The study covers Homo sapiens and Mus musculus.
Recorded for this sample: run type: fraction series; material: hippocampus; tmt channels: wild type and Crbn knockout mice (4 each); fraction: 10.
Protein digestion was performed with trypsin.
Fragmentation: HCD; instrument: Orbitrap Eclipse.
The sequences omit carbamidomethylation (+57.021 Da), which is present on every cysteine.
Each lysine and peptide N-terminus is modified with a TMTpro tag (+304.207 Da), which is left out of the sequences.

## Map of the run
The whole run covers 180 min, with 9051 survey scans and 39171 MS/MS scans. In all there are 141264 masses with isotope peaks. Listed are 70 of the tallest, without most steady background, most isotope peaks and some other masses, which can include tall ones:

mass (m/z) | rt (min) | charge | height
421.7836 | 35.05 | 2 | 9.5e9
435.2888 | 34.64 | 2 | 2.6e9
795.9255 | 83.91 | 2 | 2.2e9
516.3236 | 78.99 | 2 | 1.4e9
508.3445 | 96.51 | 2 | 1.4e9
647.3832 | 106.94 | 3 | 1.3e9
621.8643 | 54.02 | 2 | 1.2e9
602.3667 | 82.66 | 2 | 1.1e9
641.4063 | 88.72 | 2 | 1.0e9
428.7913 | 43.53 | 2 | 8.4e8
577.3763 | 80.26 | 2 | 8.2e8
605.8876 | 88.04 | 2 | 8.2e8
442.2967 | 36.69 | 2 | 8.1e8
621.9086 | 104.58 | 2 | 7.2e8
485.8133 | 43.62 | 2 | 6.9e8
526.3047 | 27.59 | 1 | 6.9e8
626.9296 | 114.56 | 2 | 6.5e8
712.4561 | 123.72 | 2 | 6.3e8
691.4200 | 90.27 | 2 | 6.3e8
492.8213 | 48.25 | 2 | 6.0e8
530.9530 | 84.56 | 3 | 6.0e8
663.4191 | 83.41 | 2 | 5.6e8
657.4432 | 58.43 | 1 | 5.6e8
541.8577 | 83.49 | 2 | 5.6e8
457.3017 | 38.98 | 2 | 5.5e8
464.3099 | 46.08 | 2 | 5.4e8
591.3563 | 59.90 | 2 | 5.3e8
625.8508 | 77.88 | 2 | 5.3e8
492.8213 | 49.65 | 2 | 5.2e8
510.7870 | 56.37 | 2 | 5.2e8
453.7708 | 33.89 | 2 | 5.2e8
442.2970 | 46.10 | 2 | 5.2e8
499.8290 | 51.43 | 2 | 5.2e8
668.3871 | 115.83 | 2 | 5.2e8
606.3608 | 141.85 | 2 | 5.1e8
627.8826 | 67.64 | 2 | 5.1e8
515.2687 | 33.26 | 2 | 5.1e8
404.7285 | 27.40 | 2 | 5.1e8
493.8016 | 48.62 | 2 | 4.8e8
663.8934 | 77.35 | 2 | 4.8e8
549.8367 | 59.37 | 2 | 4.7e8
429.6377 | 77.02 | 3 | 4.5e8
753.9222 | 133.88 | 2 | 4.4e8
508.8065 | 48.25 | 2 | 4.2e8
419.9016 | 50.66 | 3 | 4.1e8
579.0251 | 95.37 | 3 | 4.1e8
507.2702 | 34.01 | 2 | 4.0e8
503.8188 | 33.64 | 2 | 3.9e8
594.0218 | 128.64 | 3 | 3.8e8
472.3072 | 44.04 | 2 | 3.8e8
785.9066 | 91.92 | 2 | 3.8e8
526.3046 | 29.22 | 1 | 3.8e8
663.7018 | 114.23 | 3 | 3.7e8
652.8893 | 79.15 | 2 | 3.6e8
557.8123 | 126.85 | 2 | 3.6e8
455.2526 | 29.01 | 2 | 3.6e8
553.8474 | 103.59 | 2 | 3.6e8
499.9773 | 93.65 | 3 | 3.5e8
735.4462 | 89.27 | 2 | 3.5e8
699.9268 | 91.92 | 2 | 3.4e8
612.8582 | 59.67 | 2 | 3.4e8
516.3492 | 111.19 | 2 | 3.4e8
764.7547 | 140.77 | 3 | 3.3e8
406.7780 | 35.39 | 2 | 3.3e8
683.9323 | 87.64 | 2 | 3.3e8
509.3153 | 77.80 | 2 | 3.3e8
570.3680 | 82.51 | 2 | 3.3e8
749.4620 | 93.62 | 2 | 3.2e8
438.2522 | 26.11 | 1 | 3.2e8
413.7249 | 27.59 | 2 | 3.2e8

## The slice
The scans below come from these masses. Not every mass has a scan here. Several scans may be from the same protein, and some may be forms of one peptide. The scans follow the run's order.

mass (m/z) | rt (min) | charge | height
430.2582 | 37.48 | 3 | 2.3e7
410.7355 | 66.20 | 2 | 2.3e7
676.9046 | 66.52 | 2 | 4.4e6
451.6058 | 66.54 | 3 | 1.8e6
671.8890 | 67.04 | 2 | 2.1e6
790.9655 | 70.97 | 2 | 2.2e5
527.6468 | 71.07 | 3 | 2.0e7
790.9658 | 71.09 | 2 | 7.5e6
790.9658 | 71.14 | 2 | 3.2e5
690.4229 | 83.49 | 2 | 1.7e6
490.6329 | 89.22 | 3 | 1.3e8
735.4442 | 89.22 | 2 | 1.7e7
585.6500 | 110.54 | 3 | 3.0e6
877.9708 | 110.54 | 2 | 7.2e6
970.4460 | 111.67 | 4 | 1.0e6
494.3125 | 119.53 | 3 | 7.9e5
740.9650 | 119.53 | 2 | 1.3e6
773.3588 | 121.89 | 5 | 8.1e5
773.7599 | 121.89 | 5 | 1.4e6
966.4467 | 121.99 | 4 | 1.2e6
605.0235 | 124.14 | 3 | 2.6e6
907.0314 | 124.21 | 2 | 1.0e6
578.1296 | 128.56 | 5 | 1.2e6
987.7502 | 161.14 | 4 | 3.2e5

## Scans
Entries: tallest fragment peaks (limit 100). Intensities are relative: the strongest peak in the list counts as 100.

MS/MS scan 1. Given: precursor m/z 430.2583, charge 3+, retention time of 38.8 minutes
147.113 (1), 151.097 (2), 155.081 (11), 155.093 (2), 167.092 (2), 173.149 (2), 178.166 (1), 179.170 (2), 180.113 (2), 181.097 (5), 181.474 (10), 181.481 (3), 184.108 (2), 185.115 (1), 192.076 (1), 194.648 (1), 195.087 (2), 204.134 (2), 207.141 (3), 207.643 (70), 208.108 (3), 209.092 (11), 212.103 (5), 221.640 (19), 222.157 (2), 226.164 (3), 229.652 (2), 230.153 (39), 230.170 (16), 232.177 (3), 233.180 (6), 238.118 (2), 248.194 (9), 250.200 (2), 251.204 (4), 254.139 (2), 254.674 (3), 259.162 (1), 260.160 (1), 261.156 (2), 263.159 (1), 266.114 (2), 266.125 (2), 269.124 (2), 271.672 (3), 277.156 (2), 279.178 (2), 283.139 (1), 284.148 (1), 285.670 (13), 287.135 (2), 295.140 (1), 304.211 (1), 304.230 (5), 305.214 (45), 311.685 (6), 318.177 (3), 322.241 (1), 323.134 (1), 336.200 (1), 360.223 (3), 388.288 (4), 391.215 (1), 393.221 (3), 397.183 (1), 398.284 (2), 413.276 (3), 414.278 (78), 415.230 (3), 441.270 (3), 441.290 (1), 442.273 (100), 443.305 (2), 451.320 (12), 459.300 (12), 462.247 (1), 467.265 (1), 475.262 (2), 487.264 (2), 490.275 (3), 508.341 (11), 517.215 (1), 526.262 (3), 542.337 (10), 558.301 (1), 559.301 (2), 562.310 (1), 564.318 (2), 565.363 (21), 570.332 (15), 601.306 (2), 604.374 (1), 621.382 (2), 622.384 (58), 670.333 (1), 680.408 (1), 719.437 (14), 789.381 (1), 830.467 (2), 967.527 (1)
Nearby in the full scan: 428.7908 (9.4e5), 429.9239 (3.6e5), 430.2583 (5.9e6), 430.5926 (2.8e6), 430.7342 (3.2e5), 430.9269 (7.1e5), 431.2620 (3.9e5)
Leading candidate: HQPGGGK
Conf.: 99%
Protein: Microtubule-associated protein tau (Mapt, P10637)
Fragment assignments: PG internal at 155.081, PGG internal at 212.103, b1++ at 221.640, y1++ at 226.164, y2++ at 254.674, PGGG internal at 269.124, b2-NH3++ at 277.156, QPG internal at 283.139, b2++ at 285.670, whole tag at 305.214, y5++ at 360.223, b5++ at 391.215, a1 at 414.278, b1 at 442.273, y1 at 451.320, y2 at 508.341, a2 at 542.337, y3 at 565.363, b2 at 570.332, y4-H2O at 604.374, y4 at 622.384, y5 at 719.437, y6-NH3 at 830.467

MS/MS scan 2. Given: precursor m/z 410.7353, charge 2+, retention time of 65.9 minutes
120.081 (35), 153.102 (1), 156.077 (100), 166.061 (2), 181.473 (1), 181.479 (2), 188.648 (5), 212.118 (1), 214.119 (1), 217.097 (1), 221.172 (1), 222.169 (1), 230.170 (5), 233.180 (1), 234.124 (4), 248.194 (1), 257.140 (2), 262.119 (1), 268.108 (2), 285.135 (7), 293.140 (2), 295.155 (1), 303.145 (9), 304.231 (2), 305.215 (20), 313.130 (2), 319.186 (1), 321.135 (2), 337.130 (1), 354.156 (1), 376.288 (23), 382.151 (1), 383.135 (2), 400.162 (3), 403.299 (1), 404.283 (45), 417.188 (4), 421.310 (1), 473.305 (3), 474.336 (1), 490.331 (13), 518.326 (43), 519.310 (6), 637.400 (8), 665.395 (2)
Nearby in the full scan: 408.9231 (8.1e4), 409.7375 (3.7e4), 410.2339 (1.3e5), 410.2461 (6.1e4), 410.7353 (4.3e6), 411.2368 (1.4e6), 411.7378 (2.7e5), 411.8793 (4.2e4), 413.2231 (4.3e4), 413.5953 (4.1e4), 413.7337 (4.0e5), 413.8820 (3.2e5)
Leading candidate: no reliable match

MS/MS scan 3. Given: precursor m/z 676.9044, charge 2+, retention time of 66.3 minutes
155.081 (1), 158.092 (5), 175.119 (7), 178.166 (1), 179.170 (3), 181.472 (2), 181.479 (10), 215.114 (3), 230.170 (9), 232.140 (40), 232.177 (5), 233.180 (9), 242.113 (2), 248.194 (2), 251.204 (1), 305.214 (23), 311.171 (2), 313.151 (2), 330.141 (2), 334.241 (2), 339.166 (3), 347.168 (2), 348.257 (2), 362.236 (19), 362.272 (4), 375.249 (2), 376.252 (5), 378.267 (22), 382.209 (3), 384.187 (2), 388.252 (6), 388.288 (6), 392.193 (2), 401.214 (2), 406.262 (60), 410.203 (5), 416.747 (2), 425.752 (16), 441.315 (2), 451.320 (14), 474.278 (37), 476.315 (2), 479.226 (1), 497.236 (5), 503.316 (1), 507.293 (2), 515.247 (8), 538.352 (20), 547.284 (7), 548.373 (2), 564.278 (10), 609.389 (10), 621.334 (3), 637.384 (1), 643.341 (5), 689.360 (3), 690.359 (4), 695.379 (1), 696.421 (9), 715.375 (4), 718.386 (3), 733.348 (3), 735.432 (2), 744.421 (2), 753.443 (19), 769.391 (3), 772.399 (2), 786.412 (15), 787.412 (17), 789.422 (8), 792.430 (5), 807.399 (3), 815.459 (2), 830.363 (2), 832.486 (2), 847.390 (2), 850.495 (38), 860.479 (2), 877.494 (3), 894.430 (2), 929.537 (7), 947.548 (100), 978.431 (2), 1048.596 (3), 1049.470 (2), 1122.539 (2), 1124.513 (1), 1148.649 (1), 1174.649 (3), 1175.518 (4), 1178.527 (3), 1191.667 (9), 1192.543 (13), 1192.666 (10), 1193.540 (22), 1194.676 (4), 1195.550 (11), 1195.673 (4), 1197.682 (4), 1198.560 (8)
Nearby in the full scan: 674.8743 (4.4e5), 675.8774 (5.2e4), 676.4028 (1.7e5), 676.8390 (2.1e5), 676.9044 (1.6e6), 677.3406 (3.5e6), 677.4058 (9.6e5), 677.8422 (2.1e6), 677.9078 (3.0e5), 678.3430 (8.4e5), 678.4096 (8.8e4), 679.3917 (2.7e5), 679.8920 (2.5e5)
Leading candidate: TPPGSASK
Conf.: 99%
Protein: a variant or close relative of Microtubule-associated protein tau (Mapt, P10637)
Fragment assignments: PG internal at 155.081, PGS internal at 242.113, whole tag at 305.214, PGSA internal at 313.151, PPGS internal at 339.166, a1 at 378.267, b1 at 406.262, PPGSA internal at 410.203, y6-H2O++ at 416.747, y6++ at 425.752, y1 at 451.320, y7++ at 474.278, PPGSAS internal at 497.236, b2 at 503.316, y2 at 538.352, y3 at 609.389, y4 at 696.421, y5-H2O at 735.432, b5 at 744.421, y5 at 753.443, b6 at 815.459, y6-H2O at 832.486, y6 at 850.495, y7-H2O at 929.537, y7 at 947.548
Likely interfering peptide: AMNGESLDGR (2+), giving y1 at 175.119, y2 at 232.140, y3 at 347.168, b2 at 507.293, y5 at 547.284, b3 at 621.334, y7 at 733.348, b5 at 807.399, y8 at 847.390, b6 at 894.430, y9 at 978.431, b8 at 1122.539

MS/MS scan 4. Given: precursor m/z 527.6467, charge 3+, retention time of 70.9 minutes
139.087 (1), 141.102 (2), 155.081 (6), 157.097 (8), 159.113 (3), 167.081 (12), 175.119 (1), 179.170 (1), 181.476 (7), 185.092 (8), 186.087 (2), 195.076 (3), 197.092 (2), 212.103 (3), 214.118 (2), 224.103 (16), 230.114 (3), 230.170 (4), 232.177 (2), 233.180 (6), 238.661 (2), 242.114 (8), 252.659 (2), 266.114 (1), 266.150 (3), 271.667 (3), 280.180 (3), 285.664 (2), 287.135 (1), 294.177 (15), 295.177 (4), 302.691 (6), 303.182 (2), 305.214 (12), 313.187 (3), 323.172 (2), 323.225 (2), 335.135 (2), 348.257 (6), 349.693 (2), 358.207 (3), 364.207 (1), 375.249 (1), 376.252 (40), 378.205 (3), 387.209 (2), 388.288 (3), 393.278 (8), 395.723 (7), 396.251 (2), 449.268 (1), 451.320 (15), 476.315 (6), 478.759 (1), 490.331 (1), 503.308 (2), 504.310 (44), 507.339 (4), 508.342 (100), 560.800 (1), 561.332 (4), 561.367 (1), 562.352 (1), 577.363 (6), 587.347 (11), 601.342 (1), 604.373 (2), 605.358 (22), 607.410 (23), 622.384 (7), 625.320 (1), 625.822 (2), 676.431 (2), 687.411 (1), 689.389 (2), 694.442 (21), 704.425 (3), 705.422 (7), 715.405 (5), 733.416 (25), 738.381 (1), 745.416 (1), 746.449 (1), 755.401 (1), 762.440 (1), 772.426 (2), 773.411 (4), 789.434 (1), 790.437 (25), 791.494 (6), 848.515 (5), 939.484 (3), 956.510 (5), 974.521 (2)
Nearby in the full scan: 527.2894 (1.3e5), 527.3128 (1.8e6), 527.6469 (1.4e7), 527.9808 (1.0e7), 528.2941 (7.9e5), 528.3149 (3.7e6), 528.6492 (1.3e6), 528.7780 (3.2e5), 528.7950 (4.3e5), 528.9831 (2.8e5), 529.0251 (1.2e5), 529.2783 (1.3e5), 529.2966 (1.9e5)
Leading candidate: AQTQGPSVGK
Conf.: 99%
Protein: Microtubule-associated protein tau (Mapt, P10637)
Fragment assignments: GP internal at 155.081, VG internal at 157.097, PS-H2O internal at 167.081, PS internal at 185.092, QG internal at 186.087, QT-H2O internal at 212.103, GPS-H2O internal at 224.103, QT internal at 230.114, GPS internal at 242.114, TQG internal at 287.135, whole tag at 305.214, a1 at 348.257, b1 at 376.252, y5++ at 396.251, y1 at 451.320, a2 at 476.315, y2-H2O at 490.331, b2 at 504.310, y2 at 508.342, a3 at 577.363, b3-H2O at 587.347, b3 at 605.358, y3 at 607.410, y4-H2O at 676.431, y4 at 694.442, a4 at 705.422, b4-H2O at 715.405, b4 at 733.416, a5 at 762.440, b5-H2O at 772.426, b5-NH3 at 773.411, b5 at 790.437, y5 at 791.494, y6 at 848.515, b7-H2O at 956.510, b7 at 974.521

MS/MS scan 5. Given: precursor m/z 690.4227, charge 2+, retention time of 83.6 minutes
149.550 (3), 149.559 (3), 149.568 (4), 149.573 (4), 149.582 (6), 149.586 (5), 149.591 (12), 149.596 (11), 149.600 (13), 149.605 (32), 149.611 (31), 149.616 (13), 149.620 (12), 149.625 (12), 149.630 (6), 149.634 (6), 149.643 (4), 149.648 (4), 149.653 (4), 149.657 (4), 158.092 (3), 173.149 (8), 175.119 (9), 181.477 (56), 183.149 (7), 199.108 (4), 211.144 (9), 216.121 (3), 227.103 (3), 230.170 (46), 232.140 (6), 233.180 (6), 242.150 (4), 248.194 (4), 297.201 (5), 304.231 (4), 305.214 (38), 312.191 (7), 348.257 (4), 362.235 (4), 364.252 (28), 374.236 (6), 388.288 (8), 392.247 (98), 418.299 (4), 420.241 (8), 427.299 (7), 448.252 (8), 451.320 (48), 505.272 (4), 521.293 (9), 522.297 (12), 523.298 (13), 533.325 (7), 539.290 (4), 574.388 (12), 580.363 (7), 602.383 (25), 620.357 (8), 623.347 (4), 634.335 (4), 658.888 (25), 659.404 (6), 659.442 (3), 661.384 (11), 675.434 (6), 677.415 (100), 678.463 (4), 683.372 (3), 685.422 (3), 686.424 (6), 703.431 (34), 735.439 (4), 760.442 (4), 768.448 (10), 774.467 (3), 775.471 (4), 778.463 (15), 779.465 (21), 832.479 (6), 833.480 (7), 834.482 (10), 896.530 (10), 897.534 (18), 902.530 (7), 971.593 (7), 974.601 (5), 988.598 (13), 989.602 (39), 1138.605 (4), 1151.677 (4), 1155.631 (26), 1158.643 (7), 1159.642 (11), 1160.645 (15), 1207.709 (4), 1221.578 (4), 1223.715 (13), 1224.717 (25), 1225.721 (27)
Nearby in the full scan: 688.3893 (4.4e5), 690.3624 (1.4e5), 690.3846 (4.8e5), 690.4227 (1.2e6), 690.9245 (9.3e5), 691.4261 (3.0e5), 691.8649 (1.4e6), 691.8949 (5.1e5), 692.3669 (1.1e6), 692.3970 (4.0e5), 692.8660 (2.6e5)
Leading candidate: SPLTPEK
Conf.: 95%
Protein: Protein-tyrosine kinase 2-beta (Ptk2b, Q9QVP9) (or a close relative)
Fragment assignments: whole tag at 305.214, PLT internal at 312.191, a1 at 364.252, b1 at 392.247, y1 at 451.320, a3 at 574.388, y2 at 580.363, b3 at 602.383, y3-H2O at 659.404, a4 at 675.434, y3 at 677.415, b4-H2O at 685.422, b4 at 703.431, y4 at 778.463, y6 at 988.598

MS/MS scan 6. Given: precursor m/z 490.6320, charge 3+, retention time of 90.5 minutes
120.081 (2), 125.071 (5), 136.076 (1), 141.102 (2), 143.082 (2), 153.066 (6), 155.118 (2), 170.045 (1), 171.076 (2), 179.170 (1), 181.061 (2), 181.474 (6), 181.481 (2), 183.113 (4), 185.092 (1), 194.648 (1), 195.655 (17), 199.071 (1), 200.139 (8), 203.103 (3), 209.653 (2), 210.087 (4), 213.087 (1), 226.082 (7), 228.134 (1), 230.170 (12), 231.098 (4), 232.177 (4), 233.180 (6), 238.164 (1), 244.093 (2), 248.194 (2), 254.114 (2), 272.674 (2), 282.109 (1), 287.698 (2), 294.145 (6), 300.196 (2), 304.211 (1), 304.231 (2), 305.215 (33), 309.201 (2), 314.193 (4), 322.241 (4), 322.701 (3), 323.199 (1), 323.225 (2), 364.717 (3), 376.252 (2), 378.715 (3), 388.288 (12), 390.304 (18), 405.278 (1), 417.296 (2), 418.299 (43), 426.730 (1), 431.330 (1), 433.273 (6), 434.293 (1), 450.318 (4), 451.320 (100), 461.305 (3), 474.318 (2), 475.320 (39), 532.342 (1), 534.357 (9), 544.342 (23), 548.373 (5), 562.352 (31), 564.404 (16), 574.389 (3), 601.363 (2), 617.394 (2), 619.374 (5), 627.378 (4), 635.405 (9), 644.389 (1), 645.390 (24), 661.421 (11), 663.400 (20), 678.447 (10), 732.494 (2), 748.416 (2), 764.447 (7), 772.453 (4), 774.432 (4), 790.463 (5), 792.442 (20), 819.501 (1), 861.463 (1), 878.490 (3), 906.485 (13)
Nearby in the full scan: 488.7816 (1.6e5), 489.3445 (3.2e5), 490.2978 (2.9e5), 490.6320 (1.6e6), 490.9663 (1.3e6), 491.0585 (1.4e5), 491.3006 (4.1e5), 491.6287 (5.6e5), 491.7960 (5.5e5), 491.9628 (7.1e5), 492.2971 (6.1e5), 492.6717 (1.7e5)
Leading candidate: IGSTENLK
Conf.: 99%
Protein: Microtubule-associated protein tau (Mapt, P10637)
Fragment assignments: NL-CO internal at 200.139, TE-CO internal at 203.103, TE-H2O internal at 213.087, EN-H2O internal at 226.082, NL internal at 228.134, TE internal at 231.098, EN internal at 244.093, whole tag at 305.215, a1 at 390.304, b1 at 418.299, y1-NH3 at 434.293, y1 at 451.320, b2 at 475.320, a3 at 534.357, b3-H2O at 544.342, b3 at 562.352, y2 at 564.404, a4 at 635.405, b4-H2O at 645.390, y3-NH3 at 661.421, b4 at 663.400, y3 at 678.447, a5 at 764.447, b5-H2O at 774.432, y4-NH3 at 790.463, b5 at 792.442, a6 at 878.490, b6 at 906.485

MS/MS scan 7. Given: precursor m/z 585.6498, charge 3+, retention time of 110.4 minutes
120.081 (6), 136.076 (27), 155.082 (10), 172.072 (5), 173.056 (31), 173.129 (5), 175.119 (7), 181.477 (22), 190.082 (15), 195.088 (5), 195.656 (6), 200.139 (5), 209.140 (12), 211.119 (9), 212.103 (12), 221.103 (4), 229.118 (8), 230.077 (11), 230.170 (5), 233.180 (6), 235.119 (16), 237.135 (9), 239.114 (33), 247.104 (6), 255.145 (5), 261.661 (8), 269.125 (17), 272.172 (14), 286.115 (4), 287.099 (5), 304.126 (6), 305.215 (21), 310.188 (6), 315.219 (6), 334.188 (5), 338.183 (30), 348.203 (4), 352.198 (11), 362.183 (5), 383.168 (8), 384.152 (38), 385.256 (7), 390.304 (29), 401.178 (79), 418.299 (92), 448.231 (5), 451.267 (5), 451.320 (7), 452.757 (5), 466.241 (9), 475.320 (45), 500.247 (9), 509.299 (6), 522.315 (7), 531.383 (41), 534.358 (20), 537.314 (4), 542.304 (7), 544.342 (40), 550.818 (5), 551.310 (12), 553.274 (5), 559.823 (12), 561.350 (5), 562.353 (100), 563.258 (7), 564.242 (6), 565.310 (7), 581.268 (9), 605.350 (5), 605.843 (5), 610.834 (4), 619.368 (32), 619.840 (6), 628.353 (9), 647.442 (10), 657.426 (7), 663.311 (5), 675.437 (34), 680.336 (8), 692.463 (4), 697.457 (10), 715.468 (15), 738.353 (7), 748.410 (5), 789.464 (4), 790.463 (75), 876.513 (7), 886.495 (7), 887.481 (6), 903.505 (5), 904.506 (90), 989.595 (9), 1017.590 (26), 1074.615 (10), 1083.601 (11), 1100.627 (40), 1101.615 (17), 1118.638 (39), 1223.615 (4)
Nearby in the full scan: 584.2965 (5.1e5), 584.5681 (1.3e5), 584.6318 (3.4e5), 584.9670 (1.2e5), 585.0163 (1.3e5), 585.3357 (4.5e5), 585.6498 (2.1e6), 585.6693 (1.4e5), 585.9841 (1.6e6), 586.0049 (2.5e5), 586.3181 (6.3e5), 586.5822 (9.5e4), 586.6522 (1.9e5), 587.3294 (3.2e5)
Leading candidate: IGSLDNITHVPGGGN
Conf.: 99%
Protein: Microtubule-associated protein tau (Mapt, P10637)
Fragment assignments: PG internal at 155.082, y2-H2O at 172.072, y2-NH3 at 173.056, y2 at 190.082, HV-CO internal at 209.140, TH-CO internal at 211.119, PGG internal at 212.103, TH-H2O internal at 221.103, LD internal at 229.118, y3-NH3 at 230.077, HV internal at 237.135, TH internal at 239.114, y3 at 247.104, PGGG internal at 269.125, y4-H2O at 286.115, y4-NH3 at 287.099, y4 at 304.126, whole tag at 305.215, HVP internal at 334.188, THV internal at 338.183, ITH internal at 352.198, y5-NH3 at 384.152, a1 at 390.304, y5 at 401.178, b1 at 418.299, ITHV internal at 451.267, NITH internal at 466.241, b2 at 475.320, y6 at 500.247, a3 at 534.358, b3-H2O at 544.342, b3 at 562.353, b9-NH3++ at 619.840, b9++ at 628.353, a4 at 647.442, b4-H2O at 657.426, b4 at 675.437, y8 at 738.353, b5 at 790.463, a6 at 876.513, b6-H2O at 886.495, b6-NH3 at 887.481, b6 at 904.506, a7 at 989.595, b7 at 1017.590, b8-H2O at 1100.627, b8-NH3 at 1101.615, b8 at 1118.638

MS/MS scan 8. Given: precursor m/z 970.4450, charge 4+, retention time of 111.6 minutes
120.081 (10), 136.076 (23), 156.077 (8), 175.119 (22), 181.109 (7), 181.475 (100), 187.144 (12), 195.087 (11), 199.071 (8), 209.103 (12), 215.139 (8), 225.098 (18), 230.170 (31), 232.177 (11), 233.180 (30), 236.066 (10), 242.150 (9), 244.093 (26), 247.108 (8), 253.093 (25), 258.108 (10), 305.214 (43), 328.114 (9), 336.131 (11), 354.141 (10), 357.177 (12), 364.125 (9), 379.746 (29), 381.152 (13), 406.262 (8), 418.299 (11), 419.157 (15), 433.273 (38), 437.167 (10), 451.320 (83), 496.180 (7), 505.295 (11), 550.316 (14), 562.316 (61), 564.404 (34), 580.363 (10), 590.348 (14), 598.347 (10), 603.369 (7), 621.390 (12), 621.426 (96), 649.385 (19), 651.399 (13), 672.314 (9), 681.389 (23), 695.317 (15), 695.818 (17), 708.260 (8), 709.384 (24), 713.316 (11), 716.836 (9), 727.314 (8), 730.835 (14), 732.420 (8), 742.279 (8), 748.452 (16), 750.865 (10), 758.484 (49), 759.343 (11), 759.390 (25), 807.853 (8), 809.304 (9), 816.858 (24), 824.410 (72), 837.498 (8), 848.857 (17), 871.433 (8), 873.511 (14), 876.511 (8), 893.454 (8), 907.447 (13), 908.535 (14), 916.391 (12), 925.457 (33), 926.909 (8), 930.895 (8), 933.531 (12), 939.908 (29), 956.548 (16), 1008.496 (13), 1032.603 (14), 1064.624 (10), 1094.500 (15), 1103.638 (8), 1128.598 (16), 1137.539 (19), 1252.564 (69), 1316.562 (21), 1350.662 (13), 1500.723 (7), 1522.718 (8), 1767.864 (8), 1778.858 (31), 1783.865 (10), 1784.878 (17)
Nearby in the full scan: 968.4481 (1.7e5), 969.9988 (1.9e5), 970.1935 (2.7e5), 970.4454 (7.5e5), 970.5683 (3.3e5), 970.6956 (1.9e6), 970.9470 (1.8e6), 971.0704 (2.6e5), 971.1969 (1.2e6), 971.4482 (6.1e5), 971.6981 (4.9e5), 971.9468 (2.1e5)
Leading candidate: QEFDTM(+15.99)EDHAGDYTLLQDQEGDM(+15.99)DHGLK
Conf.: 90%
Protein: Microtubule-associated protein tau (Mapt, P10637)
Fragment assignments: imm F at 120.081, imm Y at 136.076, AGD internal at 244.093, whole tag at 305.214, LQD internal at 357.177, y4++ at 379.746, DHAG internal at 381.152, b1 at 433.273, GDYT internal at 437.167, y1 at 451.320, b2 at 562.316, y2 at 564.404, y3 at 621.426, a3 at 681.389, b3 at 709.384, y10-NH3++ at 716.836, b9++ at 727.314, y4 at 758.484, b4 at 824.410, b12++ at 848.857, y5 at 873.511, b5-H2O at 907.447, b5 at 925.457, y6-CH4SO at 956.548, b6-CH4SO at 1008.496, y8-CH4SO at 1128.598, b7-CH4SO at 1137.539, b8-CH4SO at 1252.564, b8 at 1316.562, y11-CH4SO at 1500.723

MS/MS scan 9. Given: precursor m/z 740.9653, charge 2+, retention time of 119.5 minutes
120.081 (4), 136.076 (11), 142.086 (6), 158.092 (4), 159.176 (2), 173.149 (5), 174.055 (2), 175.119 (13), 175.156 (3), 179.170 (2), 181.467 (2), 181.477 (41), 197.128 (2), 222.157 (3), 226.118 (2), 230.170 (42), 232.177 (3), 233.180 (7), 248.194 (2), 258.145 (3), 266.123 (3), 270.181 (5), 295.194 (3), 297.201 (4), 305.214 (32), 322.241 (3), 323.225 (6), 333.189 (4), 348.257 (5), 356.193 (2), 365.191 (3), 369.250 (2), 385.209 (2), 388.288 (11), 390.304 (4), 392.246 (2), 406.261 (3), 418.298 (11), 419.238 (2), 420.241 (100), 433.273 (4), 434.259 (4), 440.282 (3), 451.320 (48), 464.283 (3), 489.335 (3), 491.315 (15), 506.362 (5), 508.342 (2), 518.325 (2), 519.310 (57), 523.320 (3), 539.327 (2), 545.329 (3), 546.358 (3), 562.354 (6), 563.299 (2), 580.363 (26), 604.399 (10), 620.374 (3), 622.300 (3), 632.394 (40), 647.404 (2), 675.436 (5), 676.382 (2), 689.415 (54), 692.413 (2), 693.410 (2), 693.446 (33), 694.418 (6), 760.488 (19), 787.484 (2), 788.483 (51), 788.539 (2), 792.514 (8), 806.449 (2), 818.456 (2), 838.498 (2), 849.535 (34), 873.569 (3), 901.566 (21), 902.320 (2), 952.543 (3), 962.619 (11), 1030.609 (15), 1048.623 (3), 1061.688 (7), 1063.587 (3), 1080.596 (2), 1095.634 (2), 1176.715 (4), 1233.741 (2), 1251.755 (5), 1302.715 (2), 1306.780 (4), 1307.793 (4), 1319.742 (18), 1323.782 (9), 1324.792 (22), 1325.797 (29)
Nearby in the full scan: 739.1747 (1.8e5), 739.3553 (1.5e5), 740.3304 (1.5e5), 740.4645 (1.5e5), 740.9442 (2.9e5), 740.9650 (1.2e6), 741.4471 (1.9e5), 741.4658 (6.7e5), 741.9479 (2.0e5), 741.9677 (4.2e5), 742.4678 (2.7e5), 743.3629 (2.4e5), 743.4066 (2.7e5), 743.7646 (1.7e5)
Leading candidate: DVIGVLEK
Conf.: 99%
Protein: Protein-tyrosine kinase 2-beta (Ptk2b, Q9QVP9)
Fragment assignments: VIG internal at 270.181, whole tag at 305.214, VIGV internal at 369.250, a1 at 392.246, b1 at 420.241, y1 at 451.320, a2 at 491.315, b2 at 519.310, y2-H2O at 562.354, y2 at 580.363, a3 at 604.399, b3 at 632.394, y3-H2O at 675.436, b4 at 689.415, y3 at 693.446, a5 at 760.488, b5 at 788.483, y4 at 792.514, y5 at 849.535, a6 at 873.569, b6 at 901.566, y6 at 962.619, b7 at 1030.609, y7 at 1061.688

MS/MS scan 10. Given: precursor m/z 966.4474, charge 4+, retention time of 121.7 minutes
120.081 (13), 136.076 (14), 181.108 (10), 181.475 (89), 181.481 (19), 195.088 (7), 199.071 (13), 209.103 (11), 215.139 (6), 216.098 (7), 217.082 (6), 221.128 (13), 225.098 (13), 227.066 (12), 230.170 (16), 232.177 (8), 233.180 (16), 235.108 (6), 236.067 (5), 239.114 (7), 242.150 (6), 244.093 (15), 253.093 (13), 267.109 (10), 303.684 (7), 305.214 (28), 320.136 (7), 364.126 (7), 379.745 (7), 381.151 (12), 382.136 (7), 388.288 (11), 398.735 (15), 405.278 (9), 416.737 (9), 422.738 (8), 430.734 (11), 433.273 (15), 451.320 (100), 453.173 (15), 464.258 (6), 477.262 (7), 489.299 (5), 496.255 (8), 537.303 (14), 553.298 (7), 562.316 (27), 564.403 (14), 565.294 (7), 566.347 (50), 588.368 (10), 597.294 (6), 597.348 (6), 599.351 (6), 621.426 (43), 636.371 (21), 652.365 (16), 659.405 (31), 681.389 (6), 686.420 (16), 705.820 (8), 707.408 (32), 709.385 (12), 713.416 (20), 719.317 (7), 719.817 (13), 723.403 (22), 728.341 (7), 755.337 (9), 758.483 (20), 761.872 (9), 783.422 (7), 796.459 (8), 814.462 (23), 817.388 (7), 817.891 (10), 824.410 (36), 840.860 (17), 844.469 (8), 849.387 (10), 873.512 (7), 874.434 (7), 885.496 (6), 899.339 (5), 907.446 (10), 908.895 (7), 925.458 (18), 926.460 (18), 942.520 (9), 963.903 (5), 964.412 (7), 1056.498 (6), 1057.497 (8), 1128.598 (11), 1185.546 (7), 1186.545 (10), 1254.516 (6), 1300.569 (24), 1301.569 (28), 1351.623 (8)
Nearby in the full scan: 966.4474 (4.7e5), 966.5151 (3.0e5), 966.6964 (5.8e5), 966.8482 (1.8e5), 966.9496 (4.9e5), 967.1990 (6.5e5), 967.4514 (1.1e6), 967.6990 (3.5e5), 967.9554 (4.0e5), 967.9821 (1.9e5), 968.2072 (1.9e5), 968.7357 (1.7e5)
Relative to scan 8, this peptide measures about 15.99 Da lighter. Shared peaks include scan 8's b4, b5, y1, y2, y3, y4, y4++ and y5. Shifted by that mass, divided by the ion's charge: that scan's b8 to 1300.569, b9++ to 719.317, b12++ to 840.860.
Leading candidate: QEFDTMEDHAGDYTLLQDQEGDM(+15.99)DHGLK
Conf.: 99%
Protein: Microtubule-associated protein tau (Mapt, P10637)
Fragment assignments: imm F at 120.081, imm Y at 136.076, AGD internal at 244.093, whole tag at 305.214, EDH-H2O internal at 364.126, y4++ at 379.745, DHAG internal at 381.151, EDH internal at 382.136, a1 at 405.278, b1 at 433.273, y1 at 451.320, EDHA internal at 453.173, b2 at 562.316, y2 at 564.403, y3 at 621.426, a3 at 681.389, b3 at 709.385, b9++ at 719.317, y4 at 758.483, b4 at 824.410, b12++ at 840.860, y5 at 873.512, b5-H2O at 907.446, b5 at 925.458, b5 isotope at 926.460, b14-H2O++ at 963.903, b14-H2O++ isotope at 964.412, b6 at 1056.498, b6 isotope at 1057.497, y8-CH4SO at 1128.598, b7 at 1185.546, b8 at 1300.569, b8 isotope at 1301.569

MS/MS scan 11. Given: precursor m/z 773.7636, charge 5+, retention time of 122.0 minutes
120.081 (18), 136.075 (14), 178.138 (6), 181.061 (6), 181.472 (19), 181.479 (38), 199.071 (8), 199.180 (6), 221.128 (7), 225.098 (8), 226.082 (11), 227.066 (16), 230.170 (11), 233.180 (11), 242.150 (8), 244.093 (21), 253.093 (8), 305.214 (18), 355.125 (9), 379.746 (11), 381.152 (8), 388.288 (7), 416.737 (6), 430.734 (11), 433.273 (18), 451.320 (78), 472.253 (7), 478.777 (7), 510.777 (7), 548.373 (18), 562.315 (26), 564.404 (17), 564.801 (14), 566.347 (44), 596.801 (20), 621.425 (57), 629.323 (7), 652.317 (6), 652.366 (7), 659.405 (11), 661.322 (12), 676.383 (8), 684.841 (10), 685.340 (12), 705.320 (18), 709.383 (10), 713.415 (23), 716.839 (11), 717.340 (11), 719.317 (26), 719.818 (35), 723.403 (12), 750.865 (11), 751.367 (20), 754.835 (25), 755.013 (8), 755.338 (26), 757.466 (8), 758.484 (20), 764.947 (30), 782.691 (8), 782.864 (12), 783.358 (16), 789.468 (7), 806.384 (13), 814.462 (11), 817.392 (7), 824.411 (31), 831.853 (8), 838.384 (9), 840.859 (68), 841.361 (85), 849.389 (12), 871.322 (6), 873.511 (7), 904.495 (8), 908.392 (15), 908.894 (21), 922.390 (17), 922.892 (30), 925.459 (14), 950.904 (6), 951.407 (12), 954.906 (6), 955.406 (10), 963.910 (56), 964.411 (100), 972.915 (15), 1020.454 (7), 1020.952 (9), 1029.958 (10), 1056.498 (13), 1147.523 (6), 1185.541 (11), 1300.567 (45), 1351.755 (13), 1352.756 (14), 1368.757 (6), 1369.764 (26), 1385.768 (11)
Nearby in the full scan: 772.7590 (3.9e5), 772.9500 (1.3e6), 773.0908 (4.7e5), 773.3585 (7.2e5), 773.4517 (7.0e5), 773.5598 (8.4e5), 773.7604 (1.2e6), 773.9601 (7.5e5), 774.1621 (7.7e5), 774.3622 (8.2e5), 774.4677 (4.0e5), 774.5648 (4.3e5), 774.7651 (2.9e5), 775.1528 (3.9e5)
Leading candidate: QEFDTMEDHAGDYTLLQDQEGDM(+15.99)DHGLK picked at isotope +2
Conf.: 98%
Protein: Microtubule-associated protein tau (Mapt, P10637)
Fragment assignments: imm F at 120.081, imm Y at 136.075, DH-CO internal at 225.098, LQ internal at 242.150, QD internal at 244.093, DH internal at 253.093, whole tag at 305.214, y4++ at 379.746, DHAG internal at 381.152, b1 at 433.273, y1 at 451.320, y6-CH4SO++ at 478.777, y6++ at 510.777, b2 at 562.315, y2 at 564.404, y8-CH4SO++ at 564.801, y8++ at 596.801, y3 at 621.425, y9-CH4SO++ at 629.323, y9-H2O++ at 652.317, y9++ at 661.322, b3 at 709.383, y10-NH3++ at 716.839, y10-NH3++ isotope at 717.340, b9++ at 719.317, b9++ isotope at 719.818, y11-CH4SO++ at 750.865, y11-CH4SO++ isotope at 751.367, b10++ at 754.835, b10++ isotope at 755.338, y4 at 758.484, y11++ at 782.864, b4 at 824.411, b12-H2O++ at 831.853, y12-NH3++ at 838.384, b12++ at 840.859, b12++ isotope at 841.361, y5 at 873.511, b13++ at 922.390, b13++ isotope at 922.892, b5 at 925.459, b14-H2O++ at 963.910, b14-NH3++ at 964.411, b14++ at 972.915, b15-H2O++ at 1020.454, b15-NH3++ at 1020.952, b6 at 1056.498, b7 at 1185.541, b8 at 1300.567

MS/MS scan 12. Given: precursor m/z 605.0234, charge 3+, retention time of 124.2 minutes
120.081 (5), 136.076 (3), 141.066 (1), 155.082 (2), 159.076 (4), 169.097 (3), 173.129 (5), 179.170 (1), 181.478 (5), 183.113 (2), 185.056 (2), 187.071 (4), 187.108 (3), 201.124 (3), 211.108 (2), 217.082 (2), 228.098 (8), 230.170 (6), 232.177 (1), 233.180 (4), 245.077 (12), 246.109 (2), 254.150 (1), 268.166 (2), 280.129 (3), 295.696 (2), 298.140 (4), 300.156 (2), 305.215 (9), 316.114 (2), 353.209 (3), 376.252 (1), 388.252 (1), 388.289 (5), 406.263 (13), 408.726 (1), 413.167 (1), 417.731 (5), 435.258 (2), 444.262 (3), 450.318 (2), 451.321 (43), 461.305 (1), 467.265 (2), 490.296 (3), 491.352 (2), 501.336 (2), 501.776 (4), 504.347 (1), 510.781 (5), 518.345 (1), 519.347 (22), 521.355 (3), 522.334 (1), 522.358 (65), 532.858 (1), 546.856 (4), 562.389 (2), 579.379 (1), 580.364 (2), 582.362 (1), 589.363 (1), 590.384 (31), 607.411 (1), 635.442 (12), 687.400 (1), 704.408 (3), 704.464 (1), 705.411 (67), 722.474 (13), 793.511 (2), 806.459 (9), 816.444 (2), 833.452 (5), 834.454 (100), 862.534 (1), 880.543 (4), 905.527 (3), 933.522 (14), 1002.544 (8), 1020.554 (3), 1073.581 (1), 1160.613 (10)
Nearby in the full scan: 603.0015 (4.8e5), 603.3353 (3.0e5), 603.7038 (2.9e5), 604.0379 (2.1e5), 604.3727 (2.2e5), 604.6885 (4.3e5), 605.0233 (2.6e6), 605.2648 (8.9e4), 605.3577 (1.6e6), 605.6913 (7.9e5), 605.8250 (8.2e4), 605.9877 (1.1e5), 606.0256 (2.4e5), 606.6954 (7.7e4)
Leading candidate: TLADEVSASLAK
Conf.: 99%
Protein: Microtubule-associated protein tau (Mapt, P10637)
Fragment assignments: SA-H2O internal at 141.066, SA internal at 159.076, VS-H2O internal at 169.097, SL-CO internal at 173.129, SL-H2O internal at 183.113, AD internal at 187.071, VS internal at 187.108, SL internal at 201.124, DE-CO internal at 217.082, SAS-H2O internal at 228.098, DE internal at 245.077, SAS internal at 246.109, LAD internal at 300.156, whole tag at 305.215, ADE internal at 316.114, y5-H2O++ at 388.252, b1 at 406.263, y1 at 451.321, a2 at 491.352, b2-H2O at 501.336, y2-H2O at 504.347, b2 at 519.347, y2 at 522.358, a3 at 562.389, b3 at 590.384, y3 at 635.442, b4-H2O at 687.400, y11++ at 704.408, y4-H2O at 704.464, b4 at 705.411, y4 at 722.474, y5 at 793.511, a5 at 806.459, b5-H2O at 816.444, b5 at 834.454, y6-H2O at 862.534, y6 at 880.543, a6 at 905.527, b6 at 933.522, b7-H2O at 1002.544, b7 at 1020.554, b8-H2O at 1073.581, b9-H2O at 1160.613

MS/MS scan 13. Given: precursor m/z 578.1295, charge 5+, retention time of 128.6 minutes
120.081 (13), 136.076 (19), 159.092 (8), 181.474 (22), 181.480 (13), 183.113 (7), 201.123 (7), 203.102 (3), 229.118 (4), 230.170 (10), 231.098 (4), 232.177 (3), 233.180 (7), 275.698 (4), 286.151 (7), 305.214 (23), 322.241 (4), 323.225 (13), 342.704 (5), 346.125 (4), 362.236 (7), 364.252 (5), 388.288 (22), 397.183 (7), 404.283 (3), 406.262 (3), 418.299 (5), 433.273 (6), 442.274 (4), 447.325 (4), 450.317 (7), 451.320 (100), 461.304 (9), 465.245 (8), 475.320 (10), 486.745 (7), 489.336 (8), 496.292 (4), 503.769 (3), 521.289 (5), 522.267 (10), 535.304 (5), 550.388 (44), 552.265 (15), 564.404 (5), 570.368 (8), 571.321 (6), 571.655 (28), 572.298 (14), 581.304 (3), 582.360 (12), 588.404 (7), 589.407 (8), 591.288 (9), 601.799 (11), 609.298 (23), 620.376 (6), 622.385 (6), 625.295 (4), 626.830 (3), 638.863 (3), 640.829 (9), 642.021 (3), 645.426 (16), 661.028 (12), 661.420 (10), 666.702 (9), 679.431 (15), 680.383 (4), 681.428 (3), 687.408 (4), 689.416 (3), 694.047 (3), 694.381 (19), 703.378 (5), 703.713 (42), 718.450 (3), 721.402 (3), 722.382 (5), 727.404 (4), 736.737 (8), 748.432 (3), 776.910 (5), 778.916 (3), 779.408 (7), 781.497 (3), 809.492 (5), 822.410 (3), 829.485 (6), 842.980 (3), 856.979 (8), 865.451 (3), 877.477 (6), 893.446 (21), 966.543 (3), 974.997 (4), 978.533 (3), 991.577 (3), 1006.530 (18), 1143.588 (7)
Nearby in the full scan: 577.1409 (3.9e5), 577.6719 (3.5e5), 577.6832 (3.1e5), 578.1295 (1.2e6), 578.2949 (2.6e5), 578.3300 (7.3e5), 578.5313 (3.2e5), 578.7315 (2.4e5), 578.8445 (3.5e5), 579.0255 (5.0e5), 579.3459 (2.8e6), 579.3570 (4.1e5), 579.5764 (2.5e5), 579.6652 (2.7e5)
Leading candidate: CGSLGNIHHKPGGGQVEVK
Conf.: 99%
Protein: Microtubule-associated protein tau (Mapt, P10637)
Fragment assignments: SL-H2O internal at 183.113, SL internal at 201.123, VE internal at 229.118, y2++ at 275.698, whole tag at 305.214, PGGGQ internal at 397.183, y1 at 451.320, b1 at 465.245, b2 at 522.267, y2 at 550.388, HK internal at 570.368, b10+++ at 571.655, b8++ at 572.298, a3 at 581.304, b3-H2O at 591.288, b3 at 609.298, b9++ at 640.829, b13+++ at 642.021, b14+++ at 661.028, y3-H2O at 661.420, y3 at 679.431, b15+++ at 703.713, b4 at 722.382, b16+++ at 736.737, b5 at 779.408, b10++ at 856.979, a6 at 865.451, b6 at 893.446, a7 at 978.533, b7 at 1006.530, b8 at 1143.588

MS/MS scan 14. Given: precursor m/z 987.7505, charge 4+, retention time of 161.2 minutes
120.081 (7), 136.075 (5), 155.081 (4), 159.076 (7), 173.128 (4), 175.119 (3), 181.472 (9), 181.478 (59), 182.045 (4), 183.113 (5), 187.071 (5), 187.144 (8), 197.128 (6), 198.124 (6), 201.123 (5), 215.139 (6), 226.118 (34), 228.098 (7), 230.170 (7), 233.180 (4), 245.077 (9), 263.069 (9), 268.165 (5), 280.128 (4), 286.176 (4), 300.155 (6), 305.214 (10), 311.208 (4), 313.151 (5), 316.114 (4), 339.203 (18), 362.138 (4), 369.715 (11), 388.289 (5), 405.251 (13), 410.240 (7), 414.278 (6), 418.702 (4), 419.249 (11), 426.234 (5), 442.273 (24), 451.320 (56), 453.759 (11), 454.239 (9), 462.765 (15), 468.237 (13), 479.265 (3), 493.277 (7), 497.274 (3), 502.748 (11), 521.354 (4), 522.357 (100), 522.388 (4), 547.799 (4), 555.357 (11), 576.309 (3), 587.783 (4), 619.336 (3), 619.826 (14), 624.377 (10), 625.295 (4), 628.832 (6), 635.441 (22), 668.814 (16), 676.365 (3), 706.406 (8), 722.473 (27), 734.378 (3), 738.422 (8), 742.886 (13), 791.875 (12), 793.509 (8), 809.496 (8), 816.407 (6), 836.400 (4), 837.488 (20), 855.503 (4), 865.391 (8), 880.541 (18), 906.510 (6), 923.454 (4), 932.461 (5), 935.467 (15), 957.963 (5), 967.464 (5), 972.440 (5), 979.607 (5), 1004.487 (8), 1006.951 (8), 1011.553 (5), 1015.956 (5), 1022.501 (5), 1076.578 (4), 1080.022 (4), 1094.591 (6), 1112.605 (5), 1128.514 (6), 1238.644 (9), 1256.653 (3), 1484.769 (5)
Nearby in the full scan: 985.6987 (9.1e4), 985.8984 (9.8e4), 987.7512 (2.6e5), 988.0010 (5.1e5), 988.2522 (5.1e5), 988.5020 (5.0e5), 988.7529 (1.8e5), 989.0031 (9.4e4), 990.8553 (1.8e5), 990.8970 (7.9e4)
Against scan 12, this peptide measures about 2134.92 Da heavier. Recurring here: scan 12's y1, y2, y3, y4, y5 and y6.
Leading candidate: HLS(+79.97)NVSSTGSIDM(+15.99)VDSPQLATLADEVSASLAK
Conf.: 99%
Protein: Microtubule-associated protein tau (Mapt, P10637)
Fragment assignments: TG internal at 159.076, SI-CO internal at 173.128, SI-H2O internal at 183.113, AD internal at 187.071, TL-CO internal at 187.144, TL-H2O internal at 197.128, PQ-CO internal at 198.124, SI internal at 201.123, TL internal at 215.139, PQ internal at 226.118, DE internal at 245.077, DM(+15.99) internal at 263.069, LAT-H2O internal at 268.165, LAT internal at 286.176, LAD internal at 300.155, whole tag at 305.214, SPQ internal at 313.151, ADE internal at 316.114, PQL internal at 339.203, DM(+15.99)V internal at 362.138, b4-H3PO4++ at 369.715, PQLA internal at 410.240, a1 at 414.278, b4++ at 418.702, b5-H3PO4++ at 419.249, SPQL internal at 426.234, b1 at 442.273, y1 at 451.320, b6-H3PO4++ at 462.765, b5++ at 468.237, b6-H2O++ at 502.748, y2 at 522.357, b2 at 555.357, b3-H3PO4 at 624.377, b9-H2O++ at 625.295, b10-H3PO4++ at 628.832, y3 at 635.441, b10-H2O++ at 668.814, y4 at 722.473, b4-H3PO4 at 738.422, b12-H3PO4++ at 742.886, b12++ at 791.875, y5 at 793.509, b13-H3PO4++ at 816.407, b4 at 836.400, b5-H3PO4 at 837.488, b13++ at 865.391, y6 at 880.541, b15-H3PO4++ at 923.454, b5 at 935.467, b15++ at 972.440, y7 at 979.607, b6-H2O at 1004.487, b16-H2O++ at 1006.951, b7-H3PO4 at 1011.553, b16++ at 1015.956, b6 at 1022.501, b8-H3PO4 at 1112.605, b18++ at 1128.514, b10-H3PO4 at 1256.653, b12-H3PO4 at 1484.769

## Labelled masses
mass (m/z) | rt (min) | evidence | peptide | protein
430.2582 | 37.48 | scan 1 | HQPGGGK | Mapt
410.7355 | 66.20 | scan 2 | not assigned | -
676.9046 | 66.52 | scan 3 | TPPGSASK | a variant or close relative of Mapt
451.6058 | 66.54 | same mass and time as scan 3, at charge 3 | TPPGSASK | a variant or close relative of Mapt
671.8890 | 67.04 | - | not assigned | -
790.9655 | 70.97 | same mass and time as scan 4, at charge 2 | AQTQGPSVGK | Mapt
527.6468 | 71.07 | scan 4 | AQTQGPSVGK | Mapt
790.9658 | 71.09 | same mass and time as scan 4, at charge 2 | AQTQGPSVGK | Mapt
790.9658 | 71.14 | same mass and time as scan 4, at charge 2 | AQTQGPSVGK | Mapt
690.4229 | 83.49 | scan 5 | SPLTPEK | Ptk2b (or a close relative)
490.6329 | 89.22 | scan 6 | IGSTENLK | Mapt
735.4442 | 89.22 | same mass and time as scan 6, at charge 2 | IGSTENLK | Mapt
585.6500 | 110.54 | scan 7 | IGSLDNITHVPGGGN | Mapt
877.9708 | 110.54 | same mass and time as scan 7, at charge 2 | IGSLDNITHVPGGGN | Mapt
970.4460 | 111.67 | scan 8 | QEFDTM(+15.99)EDHAGDYTLLQDQEGDM(+15.99)DHGLK | Mapt
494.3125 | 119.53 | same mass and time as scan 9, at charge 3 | DVIGVLEK | Ptk2b
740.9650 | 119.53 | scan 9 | DVIGVLEK | Ptk2b
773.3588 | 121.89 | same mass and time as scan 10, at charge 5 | QEFDTMEDHAGDYTLLQDQEGDM(+15.99)DHGLK | Mapt
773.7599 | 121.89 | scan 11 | QEFDTMEDHAGDYTLLQDQEGDM(+15.99)DHGLK picked at isotope +2 | Mapt
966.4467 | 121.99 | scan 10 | QEFDTMEDHAGDYTLLQDQEGDM(+15.99)DHGLK | Mapt
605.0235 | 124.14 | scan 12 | TLADEVSASLAK | Mapt
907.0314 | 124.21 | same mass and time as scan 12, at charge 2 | TLADEVSASLAK | Mapt
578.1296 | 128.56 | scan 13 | CGSLGNIHHKPGGGQVEVK | Mapt
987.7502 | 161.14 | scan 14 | HLS(+79.97)NVSSTGSIDM(+15.99)VDSPQLATLADEVSASLAK | Mapt

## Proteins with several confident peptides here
- Scans 1, 3, 4, 6, 7, 8, 10, 11, 12, 13 and 14: 9 peptides of Microtubule-associated protein tau (Mapt, P10637) or of its close relatives.
- Scans 5 and 9: 2 peptides of Protein-tyrosine kinase 2-beta (Ptk2b, Q9QVP9). These scans cover residues 633-640 and 839-845 of its 1009 residues. 1 of the peptides could also come from a close relative.